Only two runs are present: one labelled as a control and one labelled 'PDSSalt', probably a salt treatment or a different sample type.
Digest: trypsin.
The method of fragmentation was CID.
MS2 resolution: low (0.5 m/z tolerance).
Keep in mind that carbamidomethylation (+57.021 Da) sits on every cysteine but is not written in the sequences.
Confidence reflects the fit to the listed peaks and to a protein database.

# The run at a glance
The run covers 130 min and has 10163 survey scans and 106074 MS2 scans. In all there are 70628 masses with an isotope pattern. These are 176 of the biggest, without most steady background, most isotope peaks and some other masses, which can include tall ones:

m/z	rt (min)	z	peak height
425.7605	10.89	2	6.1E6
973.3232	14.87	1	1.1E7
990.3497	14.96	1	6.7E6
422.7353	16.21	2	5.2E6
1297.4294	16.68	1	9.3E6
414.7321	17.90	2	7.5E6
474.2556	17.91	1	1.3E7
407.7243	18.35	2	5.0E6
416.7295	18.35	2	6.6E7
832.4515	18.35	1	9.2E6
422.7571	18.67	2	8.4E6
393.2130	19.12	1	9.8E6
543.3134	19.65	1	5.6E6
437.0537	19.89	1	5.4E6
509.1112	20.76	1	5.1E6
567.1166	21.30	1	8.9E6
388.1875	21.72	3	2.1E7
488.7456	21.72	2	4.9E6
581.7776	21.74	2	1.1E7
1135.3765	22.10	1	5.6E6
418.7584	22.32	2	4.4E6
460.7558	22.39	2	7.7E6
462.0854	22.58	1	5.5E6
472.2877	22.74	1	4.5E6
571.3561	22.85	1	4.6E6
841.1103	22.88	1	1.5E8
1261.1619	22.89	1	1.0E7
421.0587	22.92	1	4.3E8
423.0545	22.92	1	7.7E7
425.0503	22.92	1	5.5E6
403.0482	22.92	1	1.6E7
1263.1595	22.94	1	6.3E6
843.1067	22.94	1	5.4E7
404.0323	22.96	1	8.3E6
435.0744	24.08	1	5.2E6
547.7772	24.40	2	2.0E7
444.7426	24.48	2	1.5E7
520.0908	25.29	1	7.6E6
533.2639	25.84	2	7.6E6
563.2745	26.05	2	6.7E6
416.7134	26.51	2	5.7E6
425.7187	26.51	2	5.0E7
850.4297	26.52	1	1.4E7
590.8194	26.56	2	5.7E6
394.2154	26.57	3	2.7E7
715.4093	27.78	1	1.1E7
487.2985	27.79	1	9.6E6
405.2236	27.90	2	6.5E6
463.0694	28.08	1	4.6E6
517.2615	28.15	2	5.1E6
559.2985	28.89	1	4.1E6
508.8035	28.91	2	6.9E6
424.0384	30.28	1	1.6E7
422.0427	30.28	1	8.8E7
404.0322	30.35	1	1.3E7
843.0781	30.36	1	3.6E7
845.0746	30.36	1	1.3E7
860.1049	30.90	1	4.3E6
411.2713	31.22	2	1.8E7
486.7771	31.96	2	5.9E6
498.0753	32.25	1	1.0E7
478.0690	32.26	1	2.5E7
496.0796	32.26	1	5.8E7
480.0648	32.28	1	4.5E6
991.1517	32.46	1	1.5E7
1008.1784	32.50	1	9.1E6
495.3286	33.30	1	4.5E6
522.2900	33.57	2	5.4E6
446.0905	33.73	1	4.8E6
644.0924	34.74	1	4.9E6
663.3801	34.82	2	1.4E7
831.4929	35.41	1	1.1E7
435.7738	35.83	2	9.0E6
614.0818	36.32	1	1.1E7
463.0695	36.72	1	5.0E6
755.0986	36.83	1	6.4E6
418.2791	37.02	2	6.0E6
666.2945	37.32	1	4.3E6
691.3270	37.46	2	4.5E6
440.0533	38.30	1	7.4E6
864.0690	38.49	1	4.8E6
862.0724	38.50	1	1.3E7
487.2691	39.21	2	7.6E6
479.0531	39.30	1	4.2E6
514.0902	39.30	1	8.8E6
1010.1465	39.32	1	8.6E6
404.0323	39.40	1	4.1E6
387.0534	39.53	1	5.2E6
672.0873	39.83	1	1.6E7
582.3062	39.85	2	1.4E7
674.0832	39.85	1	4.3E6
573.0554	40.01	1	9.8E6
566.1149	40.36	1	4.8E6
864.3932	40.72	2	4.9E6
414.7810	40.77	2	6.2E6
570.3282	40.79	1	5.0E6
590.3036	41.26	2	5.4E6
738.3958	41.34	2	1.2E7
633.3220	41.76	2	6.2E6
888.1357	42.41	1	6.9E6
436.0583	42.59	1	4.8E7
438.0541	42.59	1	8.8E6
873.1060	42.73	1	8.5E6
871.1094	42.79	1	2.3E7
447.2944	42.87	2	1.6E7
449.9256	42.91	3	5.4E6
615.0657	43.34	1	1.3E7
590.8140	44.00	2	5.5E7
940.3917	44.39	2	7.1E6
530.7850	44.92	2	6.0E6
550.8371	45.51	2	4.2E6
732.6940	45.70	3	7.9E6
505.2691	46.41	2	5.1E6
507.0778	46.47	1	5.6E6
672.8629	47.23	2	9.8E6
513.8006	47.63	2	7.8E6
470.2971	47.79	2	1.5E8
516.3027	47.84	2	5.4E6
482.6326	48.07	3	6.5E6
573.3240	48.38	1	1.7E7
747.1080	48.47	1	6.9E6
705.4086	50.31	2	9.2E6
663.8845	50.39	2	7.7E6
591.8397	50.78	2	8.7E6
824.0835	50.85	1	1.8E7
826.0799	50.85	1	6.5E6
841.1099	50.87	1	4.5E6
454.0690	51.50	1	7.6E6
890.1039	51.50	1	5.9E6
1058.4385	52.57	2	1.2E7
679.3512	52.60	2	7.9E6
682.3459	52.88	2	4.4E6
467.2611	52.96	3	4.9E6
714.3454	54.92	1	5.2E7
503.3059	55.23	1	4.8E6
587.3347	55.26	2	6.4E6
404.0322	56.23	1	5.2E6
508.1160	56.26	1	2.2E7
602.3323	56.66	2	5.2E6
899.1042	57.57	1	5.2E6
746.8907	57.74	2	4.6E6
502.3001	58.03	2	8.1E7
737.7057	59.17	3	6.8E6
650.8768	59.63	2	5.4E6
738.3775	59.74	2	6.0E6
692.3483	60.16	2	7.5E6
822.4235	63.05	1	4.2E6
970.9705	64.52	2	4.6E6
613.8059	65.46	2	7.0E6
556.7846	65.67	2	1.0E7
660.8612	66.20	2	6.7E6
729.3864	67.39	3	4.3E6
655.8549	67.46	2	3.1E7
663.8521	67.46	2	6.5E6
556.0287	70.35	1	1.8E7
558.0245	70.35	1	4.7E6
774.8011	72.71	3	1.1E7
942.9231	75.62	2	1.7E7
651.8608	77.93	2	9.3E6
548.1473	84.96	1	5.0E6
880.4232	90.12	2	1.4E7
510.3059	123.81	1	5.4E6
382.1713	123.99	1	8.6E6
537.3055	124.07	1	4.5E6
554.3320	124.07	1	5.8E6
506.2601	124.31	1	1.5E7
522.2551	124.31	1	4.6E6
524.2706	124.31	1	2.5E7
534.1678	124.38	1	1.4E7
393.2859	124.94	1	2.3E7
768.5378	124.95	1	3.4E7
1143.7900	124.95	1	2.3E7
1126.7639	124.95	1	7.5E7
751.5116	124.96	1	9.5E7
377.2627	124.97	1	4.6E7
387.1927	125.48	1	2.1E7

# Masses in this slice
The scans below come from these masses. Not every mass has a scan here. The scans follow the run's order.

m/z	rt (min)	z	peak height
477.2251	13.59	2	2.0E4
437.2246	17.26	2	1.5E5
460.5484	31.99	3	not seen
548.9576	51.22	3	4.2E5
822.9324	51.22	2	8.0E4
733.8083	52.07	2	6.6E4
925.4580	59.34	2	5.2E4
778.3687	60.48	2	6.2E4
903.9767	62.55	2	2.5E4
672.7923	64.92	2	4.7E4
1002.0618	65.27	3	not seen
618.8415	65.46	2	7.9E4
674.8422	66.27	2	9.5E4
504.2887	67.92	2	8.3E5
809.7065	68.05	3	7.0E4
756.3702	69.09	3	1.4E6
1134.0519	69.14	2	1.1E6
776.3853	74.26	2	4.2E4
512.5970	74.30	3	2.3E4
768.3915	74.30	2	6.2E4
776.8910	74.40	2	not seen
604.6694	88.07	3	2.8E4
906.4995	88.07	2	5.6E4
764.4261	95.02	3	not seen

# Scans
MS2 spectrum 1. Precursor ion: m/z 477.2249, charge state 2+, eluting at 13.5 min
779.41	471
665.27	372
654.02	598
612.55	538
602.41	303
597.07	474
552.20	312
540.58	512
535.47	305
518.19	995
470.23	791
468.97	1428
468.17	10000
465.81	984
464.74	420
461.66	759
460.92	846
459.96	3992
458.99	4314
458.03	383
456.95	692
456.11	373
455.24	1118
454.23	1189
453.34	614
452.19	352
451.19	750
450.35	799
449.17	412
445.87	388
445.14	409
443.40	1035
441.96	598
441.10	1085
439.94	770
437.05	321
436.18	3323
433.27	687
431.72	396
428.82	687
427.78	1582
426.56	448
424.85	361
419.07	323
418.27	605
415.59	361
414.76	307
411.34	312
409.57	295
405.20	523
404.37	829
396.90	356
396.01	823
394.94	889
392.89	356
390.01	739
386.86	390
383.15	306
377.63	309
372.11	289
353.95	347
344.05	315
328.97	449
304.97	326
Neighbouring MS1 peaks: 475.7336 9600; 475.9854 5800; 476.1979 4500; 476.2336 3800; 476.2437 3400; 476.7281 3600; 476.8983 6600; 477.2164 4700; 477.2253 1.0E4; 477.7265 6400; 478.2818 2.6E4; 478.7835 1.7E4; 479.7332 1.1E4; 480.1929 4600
Proposed peptides:
1. SSNFNTQR | 0.80
Assigned peaks: 404.37 y(3), 436.18 b(4), 437.05 b(4) M+1, 468.17 prec-H2O^2, 518.19 y(4), 665.27 y(5)

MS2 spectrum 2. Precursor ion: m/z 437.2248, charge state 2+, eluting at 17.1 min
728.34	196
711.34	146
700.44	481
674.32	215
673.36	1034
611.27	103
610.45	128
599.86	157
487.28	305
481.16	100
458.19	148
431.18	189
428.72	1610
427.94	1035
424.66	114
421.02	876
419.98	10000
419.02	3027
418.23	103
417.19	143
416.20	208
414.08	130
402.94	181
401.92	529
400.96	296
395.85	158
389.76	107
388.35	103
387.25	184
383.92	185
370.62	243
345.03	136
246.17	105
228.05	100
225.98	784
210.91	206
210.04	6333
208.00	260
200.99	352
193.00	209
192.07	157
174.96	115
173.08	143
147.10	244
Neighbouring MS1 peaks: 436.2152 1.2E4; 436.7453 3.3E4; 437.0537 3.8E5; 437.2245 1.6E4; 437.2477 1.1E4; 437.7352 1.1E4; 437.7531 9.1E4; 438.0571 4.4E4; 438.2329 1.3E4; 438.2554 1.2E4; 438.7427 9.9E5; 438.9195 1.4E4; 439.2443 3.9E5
Proposed peptides:
1. AEGEAAGLR | 0.80
Assigned peaks: 200.99 b(2), 401.92 y(8)^2, 416.20 y(4), 427.94 prec-H2O^2, 487.28 y(5), 673.36 y(7), 674.32 y(7) M+1

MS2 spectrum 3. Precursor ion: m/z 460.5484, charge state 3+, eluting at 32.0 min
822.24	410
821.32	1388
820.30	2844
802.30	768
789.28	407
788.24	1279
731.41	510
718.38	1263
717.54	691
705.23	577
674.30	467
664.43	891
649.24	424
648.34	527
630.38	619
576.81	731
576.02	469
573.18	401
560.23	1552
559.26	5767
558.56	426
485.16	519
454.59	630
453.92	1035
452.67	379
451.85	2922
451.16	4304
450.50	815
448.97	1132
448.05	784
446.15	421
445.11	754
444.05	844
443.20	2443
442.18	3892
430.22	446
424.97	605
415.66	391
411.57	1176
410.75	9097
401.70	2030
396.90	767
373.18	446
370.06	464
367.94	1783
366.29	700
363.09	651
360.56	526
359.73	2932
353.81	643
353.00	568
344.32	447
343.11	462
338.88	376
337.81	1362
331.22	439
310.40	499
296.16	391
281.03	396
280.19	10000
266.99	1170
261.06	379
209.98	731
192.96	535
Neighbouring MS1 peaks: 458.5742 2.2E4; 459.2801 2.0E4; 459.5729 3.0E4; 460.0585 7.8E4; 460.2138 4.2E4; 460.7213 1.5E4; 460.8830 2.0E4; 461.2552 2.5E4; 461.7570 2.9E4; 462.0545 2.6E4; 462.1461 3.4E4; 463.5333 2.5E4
Proposed peptides:
1. EHAFYGDPVESK picked at isotope +1 | 0.99
Assigned peaks: 266.99 b(2), 280.19 y(5)^2, 337.81 y(6)^2, 363.09 y(3), 366.29 y(7)^2, 401.70 b(7)-H2O^2, 410.75 b(7)^2, 485.16 b(4), 559.26 y(5), 560.23 y(5) M+1, 648.34 b(5), 674.30 y(6), 705.23 b(6), 731.41 y(7), 820.30 b(7), 821.32 b(7) M+1

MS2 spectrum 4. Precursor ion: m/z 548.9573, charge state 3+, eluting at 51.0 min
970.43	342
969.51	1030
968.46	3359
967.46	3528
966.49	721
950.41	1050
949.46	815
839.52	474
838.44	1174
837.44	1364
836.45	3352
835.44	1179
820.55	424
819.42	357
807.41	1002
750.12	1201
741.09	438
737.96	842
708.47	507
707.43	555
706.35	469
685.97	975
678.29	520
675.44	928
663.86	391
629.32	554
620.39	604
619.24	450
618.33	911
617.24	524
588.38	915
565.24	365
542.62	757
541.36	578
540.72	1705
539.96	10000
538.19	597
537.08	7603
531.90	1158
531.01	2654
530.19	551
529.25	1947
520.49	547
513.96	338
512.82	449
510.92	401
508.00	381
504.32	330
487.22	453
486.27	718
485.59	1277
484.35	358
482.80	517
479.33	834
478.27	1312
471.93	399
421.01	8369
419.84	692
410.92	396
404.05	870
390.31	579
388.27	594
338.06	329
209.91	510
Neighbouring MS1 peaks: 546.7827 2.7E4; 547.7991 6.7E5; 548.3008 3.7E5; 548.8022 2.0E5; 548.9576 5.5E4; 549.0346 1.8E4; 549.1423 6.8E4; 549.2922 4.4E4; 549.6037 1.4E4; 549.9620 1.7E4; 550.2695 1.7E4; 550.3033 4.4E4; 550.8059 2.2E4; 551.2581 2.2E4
Proposed peptides:
1. AHNELLEYSTVLQK | 0.99
Assigned peaks: 388.27 y(3), 404.05 b(7)^2, 419.84 y(7)^2, 484.35 y(8)^2, 485.59 b(8)^2, 529.25 b(9)^2, 565.24 b(5), 588.38 y(5), 629.32 b(11)^2, 675.44 y(6), 678.29 b(6), 685.97 b(12)^2, 750.12 b(13)^2, 807.41 b(7), 949.46 y(8)-H2O, 967.46 y(8)

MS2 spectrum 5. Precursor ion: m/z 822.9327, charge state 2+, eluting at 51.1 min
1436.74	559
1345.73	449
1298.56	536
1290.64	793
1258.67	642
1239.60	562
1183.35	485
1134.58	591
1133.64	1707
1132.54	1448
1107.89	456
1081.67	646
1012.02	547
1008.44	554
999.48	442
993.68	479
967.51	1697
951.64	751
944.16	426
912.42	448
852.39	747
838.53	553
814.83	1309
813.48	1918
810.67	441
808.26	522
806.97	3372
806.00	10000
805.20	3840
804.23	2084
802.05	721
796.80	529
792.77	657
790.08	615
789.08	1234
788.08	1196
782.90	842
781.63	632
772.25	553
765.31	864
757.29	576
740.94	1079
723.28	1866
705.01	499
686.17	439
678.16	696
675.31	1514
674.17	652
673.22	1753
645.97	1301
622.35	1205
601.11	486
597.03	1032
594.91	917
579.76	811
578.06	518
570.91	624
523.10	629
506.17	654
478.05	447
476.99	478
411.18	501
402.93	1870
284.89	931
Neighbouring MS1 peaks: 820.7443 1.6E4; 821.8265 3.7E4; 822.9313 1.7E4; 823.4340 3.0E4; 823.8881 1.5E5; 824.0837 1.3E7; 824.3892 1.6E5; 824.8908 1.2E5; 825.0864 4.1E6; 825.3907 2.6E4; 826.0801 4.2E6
Same neutral mass as scan 4, in a different charge state and at about the same time. Recurring here: scan 4's b(6), y(6) and y(8).
Proposed peptides:
1. AHNELLEYSTVLQK | 0.98
Assigned peaks: 579.76 b(10)^2, 675.31 y(6), 678.16 b(6), 814.83 prec-NH3^2, 838.53 y(7), 967.51 y(8), 1239.60 b(11)-H2O, 1436.74 y(12)

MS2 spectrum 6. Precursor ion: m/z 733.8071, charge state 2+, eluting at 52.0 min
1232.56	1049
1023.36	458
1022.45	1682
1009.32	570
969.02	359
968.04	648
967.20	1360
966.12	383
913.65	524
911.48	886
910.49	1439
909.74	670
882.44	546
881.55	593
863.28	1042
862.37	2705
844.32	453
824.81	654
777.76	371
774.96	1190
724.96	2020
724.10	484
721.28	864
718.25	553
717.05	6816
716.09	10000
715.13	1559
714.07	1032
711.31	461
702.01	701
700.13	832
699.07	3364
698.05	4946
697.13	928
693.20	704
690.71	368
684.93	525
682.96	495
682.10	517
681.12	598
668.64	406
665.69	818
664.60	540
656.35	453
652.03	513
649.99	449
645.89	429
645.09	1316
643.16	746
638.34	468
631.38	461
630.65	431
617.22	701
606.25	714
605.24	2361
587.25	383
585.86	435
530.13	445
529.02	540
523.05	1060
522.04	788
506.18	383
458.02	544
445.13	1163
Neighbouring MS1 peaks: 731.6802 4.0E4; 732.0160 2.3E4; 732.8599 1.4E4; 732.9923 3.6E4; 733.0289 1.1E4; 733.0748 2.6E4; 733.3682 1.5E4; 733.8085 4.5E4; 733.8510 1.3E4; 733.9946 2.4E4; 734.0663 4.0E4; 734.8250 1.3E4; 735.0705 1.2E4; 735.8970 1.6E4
Proposed peptides:
1. EQEAFEGACPISE | 0.85
Assigned peaks: 445.13 y(4), 605.24 y(5) or b(5), 724.96 prec-H2O^2, 862.37 y(8) or b(8), 1022.45 b(9), 1023.36 b(9) M+1, 1232.56 b(11)

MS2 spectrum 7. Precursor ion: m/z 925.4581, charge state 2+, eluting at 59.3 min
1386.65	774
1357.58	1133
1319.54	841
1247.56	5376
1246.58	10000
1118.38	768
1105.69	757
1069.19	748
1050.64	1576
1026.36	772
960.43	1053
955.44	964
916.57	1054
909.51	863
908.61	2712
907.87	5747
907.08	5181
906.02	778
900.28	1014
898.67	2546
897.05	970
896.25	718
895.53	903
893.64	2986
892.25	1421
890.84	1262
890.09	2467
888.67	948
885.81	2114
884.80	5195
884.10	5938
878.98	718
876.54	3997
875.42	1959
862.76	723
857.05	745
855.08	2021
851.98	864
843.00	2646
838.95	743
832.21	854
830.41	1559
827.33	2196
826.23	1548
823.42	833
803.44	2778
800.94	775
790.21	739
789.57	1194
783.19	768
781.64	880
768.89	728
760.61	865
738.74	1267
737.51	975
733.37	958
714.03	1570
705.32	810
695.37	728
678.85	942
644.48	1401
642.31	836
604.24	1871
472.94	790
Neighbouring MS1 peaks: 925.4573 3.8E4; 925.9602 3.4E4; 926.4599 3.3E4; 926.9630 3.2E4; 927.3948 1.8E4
Proposed peptides:
1. MISSGQPVNEYIDAAVR | 0.70
Assigned peaks: 604.24 b(6), 644.48 y(6), 803.44 y(15)^2, 916.57 prec-H2O^2, 1026.36 b(10)-NH3, 1050.64 y(9), 1246.58 y(11), 1247.56 y(11) M+1, 1319.54 b(12)

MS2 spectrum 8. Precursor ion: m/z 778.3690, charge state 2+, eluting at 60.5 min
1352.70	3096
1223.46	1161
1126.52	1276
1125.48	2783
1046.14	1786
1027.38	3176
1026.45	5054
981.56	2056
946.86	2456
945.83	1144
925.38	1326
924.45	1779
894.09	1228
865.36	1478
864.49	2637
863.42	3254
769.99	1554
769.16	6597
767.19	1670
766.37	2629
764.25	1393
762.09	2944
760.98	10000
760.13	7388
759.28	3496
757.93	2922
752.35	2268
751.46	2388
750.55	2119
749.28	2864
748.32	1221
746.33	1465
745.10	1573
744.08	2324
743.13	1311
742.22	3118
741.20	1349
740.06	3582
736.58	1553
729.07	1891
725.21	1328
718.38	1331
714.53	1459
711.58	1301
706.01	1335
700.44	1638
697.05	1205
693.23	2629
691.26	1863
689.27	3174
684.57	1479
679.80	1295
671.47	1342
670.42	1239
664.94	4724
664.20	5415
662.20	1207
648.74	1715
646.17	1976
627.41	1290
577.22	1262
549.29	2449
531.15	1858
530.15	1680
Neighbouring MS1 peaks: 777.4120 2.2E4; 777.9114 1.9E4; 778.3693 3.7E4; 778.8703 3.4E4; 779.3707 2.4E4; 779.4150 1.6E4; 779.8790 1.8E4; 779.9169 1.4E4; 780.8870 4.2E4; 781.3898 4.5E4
Proposed peptides:
1. GMLEVYNSLSEEGK | 0.99
Assigned peaks: 530.15 b(5), 549.29 y(5), 662.20 y(6), 684.57 y(12)^2, 693.23 b(6), 749.28 y(7), 769.16 prec-H2O^2, 863.42 y(8), 1026.45 y(9), 1027.38 y(9) M+1, 1125.48 y(10), 1126.52 y(10) M+1, 1223.46 b(11), 1352.70 b(12)

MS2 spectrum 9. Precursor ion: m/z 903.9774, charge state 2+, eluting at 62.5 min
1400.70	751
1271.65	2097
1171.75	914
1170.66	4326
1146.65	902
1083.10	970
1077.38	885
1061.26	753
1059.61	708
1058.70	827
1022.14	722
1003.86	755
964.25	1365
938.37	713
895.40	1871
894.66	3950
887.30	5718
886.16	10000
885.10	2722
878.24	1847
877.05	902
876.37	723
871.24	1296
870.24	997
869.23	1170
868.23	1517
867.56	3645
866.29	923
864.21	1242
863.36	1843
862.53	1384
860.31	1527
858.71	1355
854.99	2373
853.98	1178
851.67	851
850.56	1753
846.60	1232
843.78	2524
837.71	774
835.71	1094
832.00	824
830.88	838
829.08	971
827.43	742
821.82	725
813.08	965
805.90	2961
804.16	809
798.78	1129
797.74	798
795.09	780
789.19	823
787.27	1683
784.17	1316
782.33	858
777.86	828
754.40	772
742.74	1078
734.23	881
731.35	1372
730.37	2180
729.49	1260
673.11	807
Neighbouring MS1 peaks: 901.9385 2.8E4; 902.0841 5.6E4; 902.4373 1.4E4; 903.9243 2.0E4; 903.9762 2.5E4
Proposed peptides:
1. GSVYETPETLGATQLLK | 0.99
Assigned peaks: 730.37 y(7), 734.23 b(7), 863.36 b(8), 864.21 b(8) M+1, 894.66 prec-H2O^2, 1077.38 b(10), 1170.66 y(11), 1171.75 y(11) M+1, 1271.65 y(12), 1400.70 y(13)

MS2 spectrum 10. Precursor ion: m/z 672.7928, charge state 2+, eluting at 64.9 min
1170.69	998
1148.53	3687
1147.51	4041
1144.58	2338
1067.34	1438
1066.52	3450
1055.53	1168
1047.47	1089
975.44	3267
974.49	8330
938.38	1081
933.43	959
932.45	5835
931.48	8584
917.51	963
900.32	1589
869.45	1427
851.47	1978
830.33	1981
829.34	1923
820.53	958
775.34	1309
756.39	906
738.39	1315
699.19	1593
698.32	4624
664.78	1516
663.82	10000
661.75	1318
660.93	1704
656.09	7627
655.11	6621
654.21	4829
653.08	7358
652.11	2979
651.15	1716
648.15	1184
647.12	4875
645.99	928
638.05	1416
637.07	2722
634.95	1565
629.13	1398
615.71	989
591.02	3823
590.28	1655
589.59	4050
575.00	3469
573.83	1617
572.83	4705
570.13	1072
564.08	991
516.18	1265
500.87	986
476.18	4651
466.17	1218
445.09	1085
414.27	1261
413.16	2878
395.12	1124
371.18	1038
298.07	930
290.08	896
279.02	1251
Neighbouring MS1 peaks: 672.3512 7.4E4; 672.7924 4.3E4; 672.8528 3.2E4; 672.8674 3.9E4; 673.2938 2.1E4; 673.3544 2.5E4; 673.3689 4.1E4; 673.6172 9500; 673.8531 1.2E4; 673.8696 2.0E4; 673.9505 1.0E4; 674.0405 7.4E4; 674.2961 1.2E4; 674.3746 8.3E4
Proposed peptides:
1. DSEIAMGAYQPY | 0.98
Assigned peaks: 279.02 y(2), 445.09 b(4), 516.18 b(5), 570.13 y(4), 629.13 b(6)-H2O, 647.12 b(6), 648.15 b(6) M+1, 663.82 prec-H2O^2, 698.32 y(6), 699.19 y(6) M+1, 775.34 b(8), 829.34 y(7), 900.32 y(8), 938.38 b(9), 1066.52 b(10), 1067.34 b(10) M+1

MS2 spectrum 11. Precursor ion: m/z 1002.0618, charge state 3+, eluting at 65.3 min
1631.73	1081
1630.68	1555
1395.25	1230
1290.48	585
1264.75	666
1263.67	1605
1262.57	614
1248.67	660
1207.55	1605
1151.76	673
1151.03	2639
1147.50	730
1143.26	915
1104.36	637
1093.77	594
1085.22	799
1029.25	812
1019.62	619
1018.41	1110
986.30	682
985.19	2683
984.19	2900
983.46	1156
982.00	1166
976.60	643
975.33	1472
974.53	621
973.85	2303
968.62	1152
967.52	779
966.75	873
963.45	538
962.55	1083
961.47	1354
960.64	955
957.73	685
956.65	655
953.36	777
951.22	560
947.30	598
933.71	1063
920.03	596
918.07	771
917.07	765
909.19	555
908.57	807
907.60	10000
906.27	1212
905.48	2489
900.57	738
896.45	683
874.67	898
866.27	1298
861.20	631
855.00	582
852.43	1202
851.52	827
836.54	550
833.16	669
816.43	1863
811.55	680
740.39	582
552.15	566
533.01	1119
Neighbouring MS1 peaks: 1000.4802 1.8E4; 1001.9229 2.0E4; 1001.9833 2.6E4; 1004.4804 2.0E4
Proposed peptides:
1. LTDMELDECEETTM(+15.99)HDVNMEEEMR picked at isotope +1 | 0.20
2. LTDMELDECEETTMHDVNM(+15.99)EEEMR picked at isotope +1 | 0.20
3. LTDMELDECEETTMHDVNMEEEM(+15.99)R picked at isotope +1 | 0.10
Assigned peaks, assuming the first: 947.30 b(8), 984.19 b(16)^2, 1029.25 y(16)^2, 1151.03 y(18)^2, 1207.55 y(19)^2, 1395.25 y(22)^2

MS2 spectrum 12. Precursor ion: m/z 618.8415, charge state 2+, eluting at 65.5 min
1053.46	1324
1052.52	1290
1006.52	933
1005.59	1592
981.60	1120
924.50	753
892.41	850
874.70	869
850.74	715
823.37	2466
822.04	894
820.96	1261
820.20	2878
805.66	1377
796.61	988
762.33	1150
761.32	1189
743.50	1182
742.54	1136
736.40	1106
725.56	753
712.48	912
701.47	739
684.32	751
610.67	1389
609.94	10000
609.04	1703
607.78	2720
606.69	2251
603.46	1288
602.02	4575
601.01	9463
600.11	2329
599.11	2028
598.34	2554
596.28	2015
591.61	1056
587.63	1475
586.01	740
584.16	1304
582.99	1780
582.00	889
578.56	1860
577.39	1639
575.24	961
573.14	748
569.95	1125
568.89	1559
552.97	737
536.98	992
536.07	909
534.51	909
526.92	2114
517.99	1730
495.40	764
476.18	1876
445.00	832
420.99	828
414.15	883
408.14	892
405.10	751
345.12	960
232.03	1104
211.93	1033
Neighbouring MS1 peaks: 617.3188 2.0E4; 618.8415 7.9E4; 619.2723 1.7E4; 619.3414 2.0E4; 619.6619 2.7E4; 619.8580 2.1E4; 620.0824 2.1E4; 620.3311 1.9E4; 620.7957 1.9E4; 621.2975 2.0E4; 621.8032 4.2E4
Proposed peptides:
1. ALAGTSLFMIGR | 0.99
Assigned peaks: 232.03 y(2), 345.12 y(3), 414.15 b(5), 476.18 y(4), 526.92 y(10)^2, 596.28 b(7)-H2O, 609.94 prec-H2O^2, 736.40 y(6), 761.32 b(8), 823.37 y(7), 892.41 b(9), 924.50 y(8), 981.60 y(9), 1005.59 b(10), 1006.52 b(10) M+1, 1052.52 y(10)

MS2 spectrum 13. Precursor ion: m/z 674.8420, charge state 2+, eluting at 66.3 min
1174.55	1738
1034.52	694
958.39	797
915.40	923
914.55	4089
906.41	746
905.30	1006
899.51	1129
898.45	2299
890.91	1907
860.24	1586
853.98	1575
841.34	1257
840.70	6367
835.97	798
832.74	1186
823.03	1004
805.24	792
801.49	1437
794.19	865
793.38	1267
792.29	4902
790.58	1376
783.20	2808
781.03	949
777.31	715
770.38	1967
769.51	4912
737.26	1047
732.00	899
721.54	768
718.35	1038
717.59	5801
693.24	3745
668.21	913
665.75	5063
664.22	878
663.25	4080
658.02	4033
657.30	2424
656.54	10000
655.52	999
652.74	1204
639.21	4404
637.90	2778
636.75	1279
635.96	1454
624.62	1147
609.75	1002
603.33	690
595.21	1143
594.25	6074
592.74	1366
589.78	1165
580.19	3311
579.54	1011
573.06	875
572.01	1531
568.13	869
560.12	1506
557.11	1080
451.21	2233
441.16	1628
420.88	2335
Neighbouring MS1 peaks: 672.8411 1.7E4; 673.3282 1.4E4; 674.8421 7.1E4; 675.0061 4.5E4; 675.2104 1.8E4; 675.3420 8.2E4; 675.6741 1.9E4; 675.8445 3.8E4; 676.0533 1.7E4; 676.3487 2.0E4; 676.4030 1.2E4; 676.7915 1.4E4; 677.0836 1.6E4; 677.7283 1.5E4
Proposed peptides:
1. GISDALVLEM(+15.99)ER | 0.99
Assigned peaks: 451.21 y(3), 557.11 b(6), 580.19 y(4), 589.78 y(10)^2, 656.54 b(7), 665.75 prec-H2O^2, 693.24 y(5), 769.51 b(8), 770.38 b(8) M+1, 792.29 y(6), 793.38 y(6) M+1, 898.45 b(9), 899.51 b(9) M+1, 905.30 y(7), 906.41 y(7) M+1, 958.39 y(8)-H2O, 1174.55 b(11)

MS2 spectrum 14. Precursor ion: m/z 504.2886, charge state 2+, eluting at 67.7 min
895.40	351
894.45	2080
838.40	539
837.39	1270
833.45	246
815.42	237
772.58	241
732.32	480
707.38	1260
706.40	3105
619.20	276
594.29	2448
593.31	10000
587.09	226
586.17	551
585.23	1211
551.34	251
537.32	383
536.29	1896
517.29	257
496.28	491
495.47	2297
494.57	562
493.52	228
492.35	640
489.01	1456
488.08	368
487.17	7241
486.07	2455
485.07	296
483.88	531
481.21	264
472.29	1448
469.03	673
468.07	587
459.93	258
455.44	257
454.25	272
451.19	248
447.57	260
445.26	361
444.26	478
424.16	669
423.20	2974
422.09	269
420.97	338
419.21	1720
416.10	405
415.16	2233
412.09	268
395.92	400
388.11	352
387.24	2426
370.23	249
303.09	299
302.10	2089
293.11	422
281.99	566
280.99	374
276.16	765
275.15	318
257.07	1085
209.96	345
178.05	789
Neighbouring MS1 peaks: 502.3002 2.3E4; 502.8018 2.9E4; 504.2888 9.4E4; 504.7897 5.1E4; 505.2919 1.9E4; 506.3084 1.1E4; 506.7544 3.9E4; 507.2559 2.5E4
Proposed peptides:
1. IGMLGLFTR | 0.99
Assigned peaks: 276.16 y(2), 302.10 b(3), 387.24 a(4), 415.16 b(4), 416.10 b(4) M+1, 419.21 y(7)^2, 423.20 y(3), 424.16 y(3) M+1, 444.26 a(5), 454.25 b(5)-H2O, 472.29 b(5), 495.47 prec-H2O^2, 536.29 y(4), 537.32 y(4) M+1, 585.23 b(6), 586.17 b(6) M+1, 593.31 y(5), 594.29 y(5) M+1, 706.40 y(6), 707.38 y(6) M+1, 732.32 b(7), 815.42 b(8)-H2O, 833.45 b(8), 837.39 y(7), 838.40 y(7) M+1, 894.45 y(8), 895.40 y(8) M+1

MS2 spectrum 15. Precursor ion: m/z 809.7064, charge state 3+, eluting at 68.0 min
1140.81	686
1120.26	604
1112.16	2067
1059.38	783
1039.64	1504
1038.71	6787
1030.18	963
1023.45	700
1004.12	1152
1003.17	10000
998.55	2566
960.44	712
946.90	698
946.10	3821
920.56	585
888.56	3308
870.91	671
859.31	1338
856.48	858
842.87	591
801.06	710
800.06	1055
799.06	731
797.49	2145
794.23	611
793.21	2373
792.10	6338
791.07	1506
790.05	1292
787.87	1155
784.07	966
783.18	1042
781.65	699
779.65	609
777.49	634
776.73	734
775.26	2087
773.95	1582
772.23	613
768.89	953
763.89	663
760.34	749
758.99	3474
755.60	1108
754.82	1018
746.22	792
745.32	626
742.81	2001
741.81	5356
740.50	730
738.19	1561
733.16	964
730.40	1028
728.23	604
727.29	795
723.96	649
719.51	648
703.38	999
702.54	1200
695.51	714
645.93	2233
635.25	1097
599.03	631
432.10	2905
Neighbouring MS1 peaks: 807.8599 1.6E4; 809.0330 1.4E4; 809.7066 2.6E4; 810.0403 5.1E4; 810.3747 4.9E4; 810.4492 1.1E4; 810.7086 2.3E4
Proposed peptides:
1. FGFANDCVLILTDEERDPCR | 0.99
Assigned peaks: 432.10 y(3), 635.25 b(6)-NH3, 645.93 y(10)^2, 702.54 y(11)^2, 741.81 y(18)^3, 758.99 y(12)^2, 888.56 y(14)^2, 946.10 y(15)^2, 998.55 b(17)^2, 1003.17 y(16)^2, 1038.71 y(17)^2, 1059.38 y(8)-NH3, 1112.16 y(18)^2, 1140.81 y(19)^2

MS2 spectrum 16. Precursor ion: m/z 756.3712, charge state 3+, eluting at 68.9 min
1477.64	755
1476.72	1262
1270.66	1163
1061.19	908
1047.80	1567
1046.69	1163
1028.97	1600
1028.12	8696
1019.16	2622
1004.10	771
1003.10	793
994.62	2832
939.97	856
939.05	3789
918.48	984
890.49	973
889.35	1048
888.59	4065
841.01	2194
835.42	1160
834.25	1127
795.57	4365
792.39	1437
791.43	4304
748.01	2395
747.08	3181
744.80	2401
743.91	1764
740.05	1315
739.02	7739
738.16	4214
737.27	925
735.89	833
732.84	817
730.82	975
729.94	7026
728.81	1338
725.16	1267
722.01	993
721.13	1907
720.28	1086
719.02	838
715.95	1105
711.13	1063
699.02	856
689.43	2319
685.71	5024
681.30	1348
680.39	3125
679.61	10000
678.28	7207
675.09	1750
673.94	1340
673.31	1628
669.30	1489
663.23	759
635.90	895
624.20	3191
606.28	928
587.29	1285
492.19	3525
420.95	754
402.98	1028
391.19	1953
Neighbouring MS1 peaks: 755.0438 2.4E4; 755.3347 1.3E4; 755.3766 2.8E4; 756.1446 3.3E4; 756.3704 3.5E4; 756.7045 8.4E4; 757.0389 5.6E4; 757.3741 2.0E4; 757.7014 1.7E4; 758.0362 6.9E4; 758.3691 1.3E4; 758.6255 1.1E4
Proposed peptides:
1. LVPYNPAYQDESVLWTESR | 0.99
Assigned peaks: 391.19 y(3), 492.19 y(4), 587.29 b(5), 678.28 y(5), 689.43 b(12)^2, 729.94 b(13)-H2O^2, 739.02 b(13)^2, 791.43 y(6), 795.57 b(14)^2, 841.01 y(14)^2, 888.59 b(15)^2, 918.48 b(8), 939.05 b(16)^2, 994.62 b(17)-H2O^2, 1019.16 y(17)-H2O^2, 1028.12 y(17)^2, 1046.69 b(9) or b(18)^2, 1476.72 b(13), 1477.64 b(13) M+1

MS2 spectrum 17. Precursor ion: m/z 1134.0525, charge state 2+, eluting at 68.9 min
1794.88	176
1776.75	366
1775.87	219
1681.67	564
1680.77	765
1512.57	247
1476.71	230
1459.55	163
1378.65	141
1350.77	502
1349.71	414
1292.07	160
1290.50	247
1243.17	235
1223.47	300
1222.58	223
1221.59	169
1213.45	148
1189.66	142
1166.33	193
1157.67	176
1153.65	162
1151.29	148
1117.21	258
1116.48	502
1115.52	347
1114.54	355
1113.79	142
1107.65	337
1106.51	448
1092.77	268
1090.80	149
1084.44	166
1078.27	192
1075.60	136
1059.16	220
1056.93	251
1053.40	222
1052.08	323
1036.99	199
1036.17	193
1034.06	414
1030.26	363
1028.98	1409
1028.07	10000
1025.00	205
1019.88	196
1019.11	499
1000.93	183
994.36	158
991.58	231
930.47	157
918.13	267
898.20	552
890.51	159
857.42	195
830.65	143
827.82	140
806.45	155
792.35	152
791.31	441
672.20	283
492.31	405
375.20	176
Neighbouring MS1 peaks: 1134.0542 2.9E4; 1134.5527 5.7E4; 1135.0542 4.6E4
The same neutral mass as scan 16, at another charge and at about the same time. Recurring here: scan 16's b(13), y(4), y(6) and y(17)^2.
Proposed peptides:
1. LVPYNPAYQDESVLWTESR | 0.99
Assigned peaks: 492.31 y(4), 791.31 y(6), 792.35 y(6) M+1, 898.20 y(15)^2, 1019.11 y(17)-H2O^2, 1028.07 y(17)^2, 1106.51 y(9), 1107.65 y(9) M+1, 1290.50 b(11), 1476.71 b(13), 1512.57 y(12), 1680.77 y(14), 1681.67 y(14) M+1, 1775.87 b(15), 1776.75 y(15)-H2O

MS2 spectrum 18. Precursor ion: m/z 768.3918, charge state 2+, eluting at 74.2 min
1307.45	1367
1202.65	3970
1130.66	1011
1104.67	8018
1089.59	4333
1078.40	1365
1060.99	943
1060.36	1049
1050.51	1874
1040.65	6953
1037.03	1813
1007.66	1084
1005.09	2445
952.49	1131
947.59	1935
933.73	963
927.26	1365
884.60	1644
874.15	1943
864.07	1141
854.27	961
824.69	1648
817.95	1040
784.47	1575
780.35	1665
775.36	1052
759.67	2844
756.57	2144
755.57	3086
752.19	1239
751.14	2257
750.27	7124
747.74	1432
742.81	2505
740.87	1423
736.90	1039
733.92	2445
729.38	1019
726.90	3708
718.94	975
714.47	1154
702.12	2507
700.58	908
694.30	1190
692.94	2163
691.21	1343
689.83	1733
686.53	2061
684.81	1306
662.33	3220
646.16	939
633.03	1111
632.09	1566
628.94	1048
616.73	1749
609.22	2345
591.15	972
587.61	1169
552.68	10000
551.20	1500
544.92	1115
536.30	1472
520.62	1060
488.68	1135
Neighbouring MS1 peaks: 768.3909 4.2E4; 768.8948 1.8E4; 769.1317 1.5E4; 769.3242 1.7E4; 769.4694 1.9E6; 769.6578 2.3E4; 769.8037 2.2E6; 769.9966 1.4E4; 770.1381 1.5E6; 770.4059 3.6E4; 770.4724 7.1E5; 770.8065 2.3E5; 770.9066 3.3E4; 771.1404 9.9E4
Proposed peptides:
1. VEADAFQLALAEMK | 0.95
Assigned peaks: 591.15 y(5), 662.33 y(6), 718.94 y(13)^2, 759.67 prec-H2O^2, 775.36 y(7), 1050.51 y(9), 1307.45 y(12)

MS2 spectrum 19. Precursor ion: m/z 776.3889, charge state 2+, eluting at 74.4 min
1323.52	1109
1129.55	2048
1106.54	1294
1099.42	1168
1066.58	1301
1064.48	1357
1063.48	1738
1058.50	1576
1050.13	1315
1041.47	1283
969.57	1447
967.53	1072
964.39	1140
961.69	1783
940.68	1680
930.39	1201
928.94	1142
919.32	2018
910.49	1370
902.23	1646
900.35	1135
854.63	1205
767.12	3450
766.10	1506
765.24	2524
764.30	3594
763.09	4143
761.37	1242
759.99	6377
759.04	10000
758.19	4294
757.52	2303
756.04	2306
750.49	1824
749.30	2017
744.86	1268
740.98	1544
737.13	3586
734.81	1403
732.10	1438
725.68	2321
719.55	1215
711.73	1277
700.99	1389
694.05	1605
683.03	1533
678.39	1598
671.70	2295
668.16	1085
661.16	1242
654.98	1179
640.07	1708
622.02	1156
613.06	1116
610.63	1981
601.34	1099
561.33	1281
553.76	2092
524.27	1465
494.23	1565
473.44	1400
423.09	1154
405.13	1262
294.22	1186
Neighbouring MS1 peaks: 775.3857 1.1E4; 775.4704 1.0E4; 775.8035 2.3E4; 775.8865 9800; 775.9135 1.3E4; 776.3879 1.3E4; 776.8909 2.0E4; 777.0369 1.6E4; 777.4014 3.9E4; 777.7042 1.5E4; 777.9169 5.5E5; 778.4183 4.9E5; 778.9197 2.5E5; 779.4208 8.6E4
Relative to scan 18, this peptide measures about 15.99 Da heavier. Moved by the same mass: scan 18's y(6) to 678.39, y(9) to 1066.58, y(12) to 1323.52.
Proposed peptides:
1. VEADAFQLALAEM(+15.99)K | 0.99
Assigned peaks: 294.22 y(2), 405.13 y(3)-H2O, 423.09 y(3), 494.23 y(4), 678.39 y(6), 761.37 b(7), 767.12 prec-H2O^2, 919.32 y(8), 1041.47 b(10)-NH3, 1058.50 b(10), 1066.58 y(9), 1129.55 b(11), 1323.52 y(12)

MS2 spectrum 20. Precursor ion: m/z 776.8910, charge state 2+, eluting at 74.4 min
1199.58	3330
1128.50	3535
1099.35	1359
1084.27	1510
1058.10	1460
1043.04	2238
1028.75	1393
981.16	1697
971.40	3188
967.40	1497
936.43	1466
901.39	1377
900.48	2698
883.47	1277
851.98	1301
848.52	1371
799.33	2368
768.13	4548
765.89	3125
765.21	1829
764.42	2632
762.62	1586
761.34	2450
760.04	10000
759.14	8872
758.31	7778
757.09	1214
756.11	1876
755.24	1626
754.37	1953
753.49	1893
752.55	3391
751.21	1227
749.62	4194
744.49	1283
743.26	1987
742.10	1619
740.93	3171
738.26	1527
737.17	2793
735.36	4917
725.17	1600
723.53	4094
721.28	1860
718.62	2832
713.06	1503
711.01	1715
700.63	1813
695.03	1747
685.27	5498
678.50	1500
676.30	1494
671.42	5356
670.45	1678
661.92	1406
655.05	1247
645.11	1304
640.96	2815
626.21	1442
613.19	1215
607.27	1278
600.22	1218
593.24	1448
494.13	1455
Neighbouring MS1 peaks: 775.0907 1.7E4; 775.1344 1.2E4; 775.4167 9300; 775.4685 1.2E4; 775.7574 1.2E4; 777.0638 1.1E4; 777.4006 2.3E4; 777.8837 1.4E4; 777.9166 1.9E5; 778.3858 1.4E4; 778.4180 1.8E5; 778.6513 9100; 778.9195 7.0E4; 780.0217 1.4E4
Proposed peptides:
1. VEADAFQLALAEM(+15.99)K picked at isotope +1 | 0.35
Assigned peaks: 494.13 y(4), 607.27 y(5), 678.50 y(6), 743.26 b(7)-H2O, 761.34 b(7)

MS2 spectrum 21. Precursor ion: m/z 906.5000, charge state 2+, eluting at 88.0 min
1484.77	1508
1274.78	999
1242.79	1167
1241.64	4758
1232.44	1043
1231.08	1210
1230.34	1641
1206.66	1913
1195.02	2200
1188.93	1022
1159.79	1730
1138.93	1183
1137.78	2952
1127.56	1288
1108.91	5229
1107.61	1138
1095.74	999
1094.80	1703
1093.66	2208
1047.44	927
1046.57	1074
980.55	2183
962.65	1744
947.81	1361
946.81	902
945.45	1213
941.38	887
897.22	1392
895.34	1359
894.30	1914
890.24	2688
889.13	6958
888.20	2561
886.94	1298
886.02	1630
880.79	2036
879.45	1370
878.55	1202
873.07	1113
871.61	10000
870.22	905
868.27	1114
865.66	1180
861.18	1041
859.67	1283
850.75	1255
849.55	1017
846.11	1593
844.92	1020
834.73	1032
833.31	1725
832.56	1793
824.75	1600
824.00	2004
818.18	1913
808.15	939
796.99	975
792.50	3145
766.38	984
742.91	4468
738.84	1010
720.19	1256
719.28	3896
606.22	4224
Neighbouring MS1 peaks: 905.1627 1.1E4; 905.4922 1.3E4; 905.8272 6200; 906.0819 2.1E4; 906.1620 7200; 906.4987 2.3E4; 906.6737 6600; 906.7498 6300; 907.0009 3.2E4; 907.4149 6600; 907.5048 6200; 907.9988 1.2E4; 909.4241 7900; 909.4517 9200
Proposed peptides:
1. LDVPIDLTLLLNQCGK | 0.99
Assigned peaks: 606.22 y(5), 719.28 y(6), 720.19 y(6) M+1, 742.91 y(13)^2, 766.38 b(7), 792.50 y(14)^2, 832.56 y(7), 849.55 b(8)-H2O, 945.45 y(8), 980.55 b(9), 1046.57 y(9), 1093.66 b(10), 1094.80 b(10) M+1, 1159.79 y(10), 1206.66 b(11), 1274.78 y(11), 1484.77 y(13)

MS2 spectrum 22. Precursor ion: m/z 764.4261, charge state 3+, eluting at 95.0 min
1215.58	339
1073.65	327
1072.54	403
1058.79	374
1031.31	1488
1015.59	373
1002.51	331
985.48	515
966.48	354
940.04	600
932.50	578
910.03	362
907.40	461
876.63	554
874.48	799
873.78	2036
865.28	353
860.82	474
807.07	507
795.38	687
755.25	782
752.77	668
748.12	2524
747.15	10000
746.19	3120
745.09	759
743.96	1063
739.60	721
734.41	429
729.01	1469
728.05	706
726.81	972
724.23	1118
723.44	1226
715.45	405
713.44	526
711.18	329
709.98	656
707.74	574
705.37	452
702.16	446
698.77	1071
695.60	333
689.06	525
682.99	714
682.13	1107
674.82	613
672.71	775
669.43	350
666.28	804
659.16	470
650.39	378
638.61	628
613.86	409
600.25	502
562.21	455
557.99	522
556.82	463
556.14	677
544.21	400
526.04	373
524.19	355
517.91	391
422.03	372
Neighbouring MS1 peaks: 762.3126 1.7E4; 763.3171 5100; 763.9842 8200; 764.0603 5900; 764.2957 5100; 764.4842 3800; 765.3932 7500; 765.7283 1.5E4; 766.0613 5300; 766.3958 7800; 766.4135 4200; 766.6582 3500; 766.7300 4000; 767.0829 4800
Proposed peptides: unknown

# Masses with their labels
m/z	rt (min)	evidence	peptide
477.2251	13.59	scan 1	SSNFNTQR (uncertain)
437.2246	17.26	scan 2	AEGEAAGLR (uncertain)
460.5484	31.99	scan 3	EHAFYGDPVESK picked at isotope +1
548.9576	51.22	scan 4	AHNELLEYSTVLQK
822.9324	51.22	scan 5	AHNELLEYSTVLQK
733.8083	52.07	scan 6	EQEAFEGACPISE
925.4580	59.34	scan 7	MISSGQPVNEYIDAAVR (uncertain)
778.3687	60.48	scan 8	GMLEVYNSLSEEGK
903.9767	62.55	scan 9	GSVYETPETLGATQLLK
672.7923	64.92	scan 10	DSEIAMGAYQPY
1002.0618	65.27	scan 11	LTDMELDECEETTM(+15.99)HDVNMEEEMR picked at isotope +1 (only a guess)
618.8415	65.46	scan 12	ALAGTSLFMIGR
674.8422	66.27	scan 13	GISDALVLEM(+15.99)ER
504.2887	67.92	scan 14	IGMLGLFTR
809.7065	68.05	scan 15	FGFANDCVLILTDEERDPCR
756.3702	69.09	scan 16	LVPYNPAYQDESVLWTESR
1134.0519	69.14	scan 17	LVPYNPAYQDESVLWTESR
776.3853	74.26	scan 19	VEADAFQLALAEM(+15.99)K
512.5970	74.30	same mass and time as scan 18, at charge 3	VEADAFQLALAEMK
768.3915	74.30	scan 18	VEADAFQLALAEMK
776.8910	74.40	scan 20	VEADAFQLALAEM(+15.99)K picked at isotope +1 (only a guess)
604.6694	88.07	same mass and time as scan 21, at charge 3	LDVPIDLTLLLNQCGK
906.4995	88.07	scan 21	LDVPIDLTLLLNQCGK
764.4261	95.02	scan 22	unknown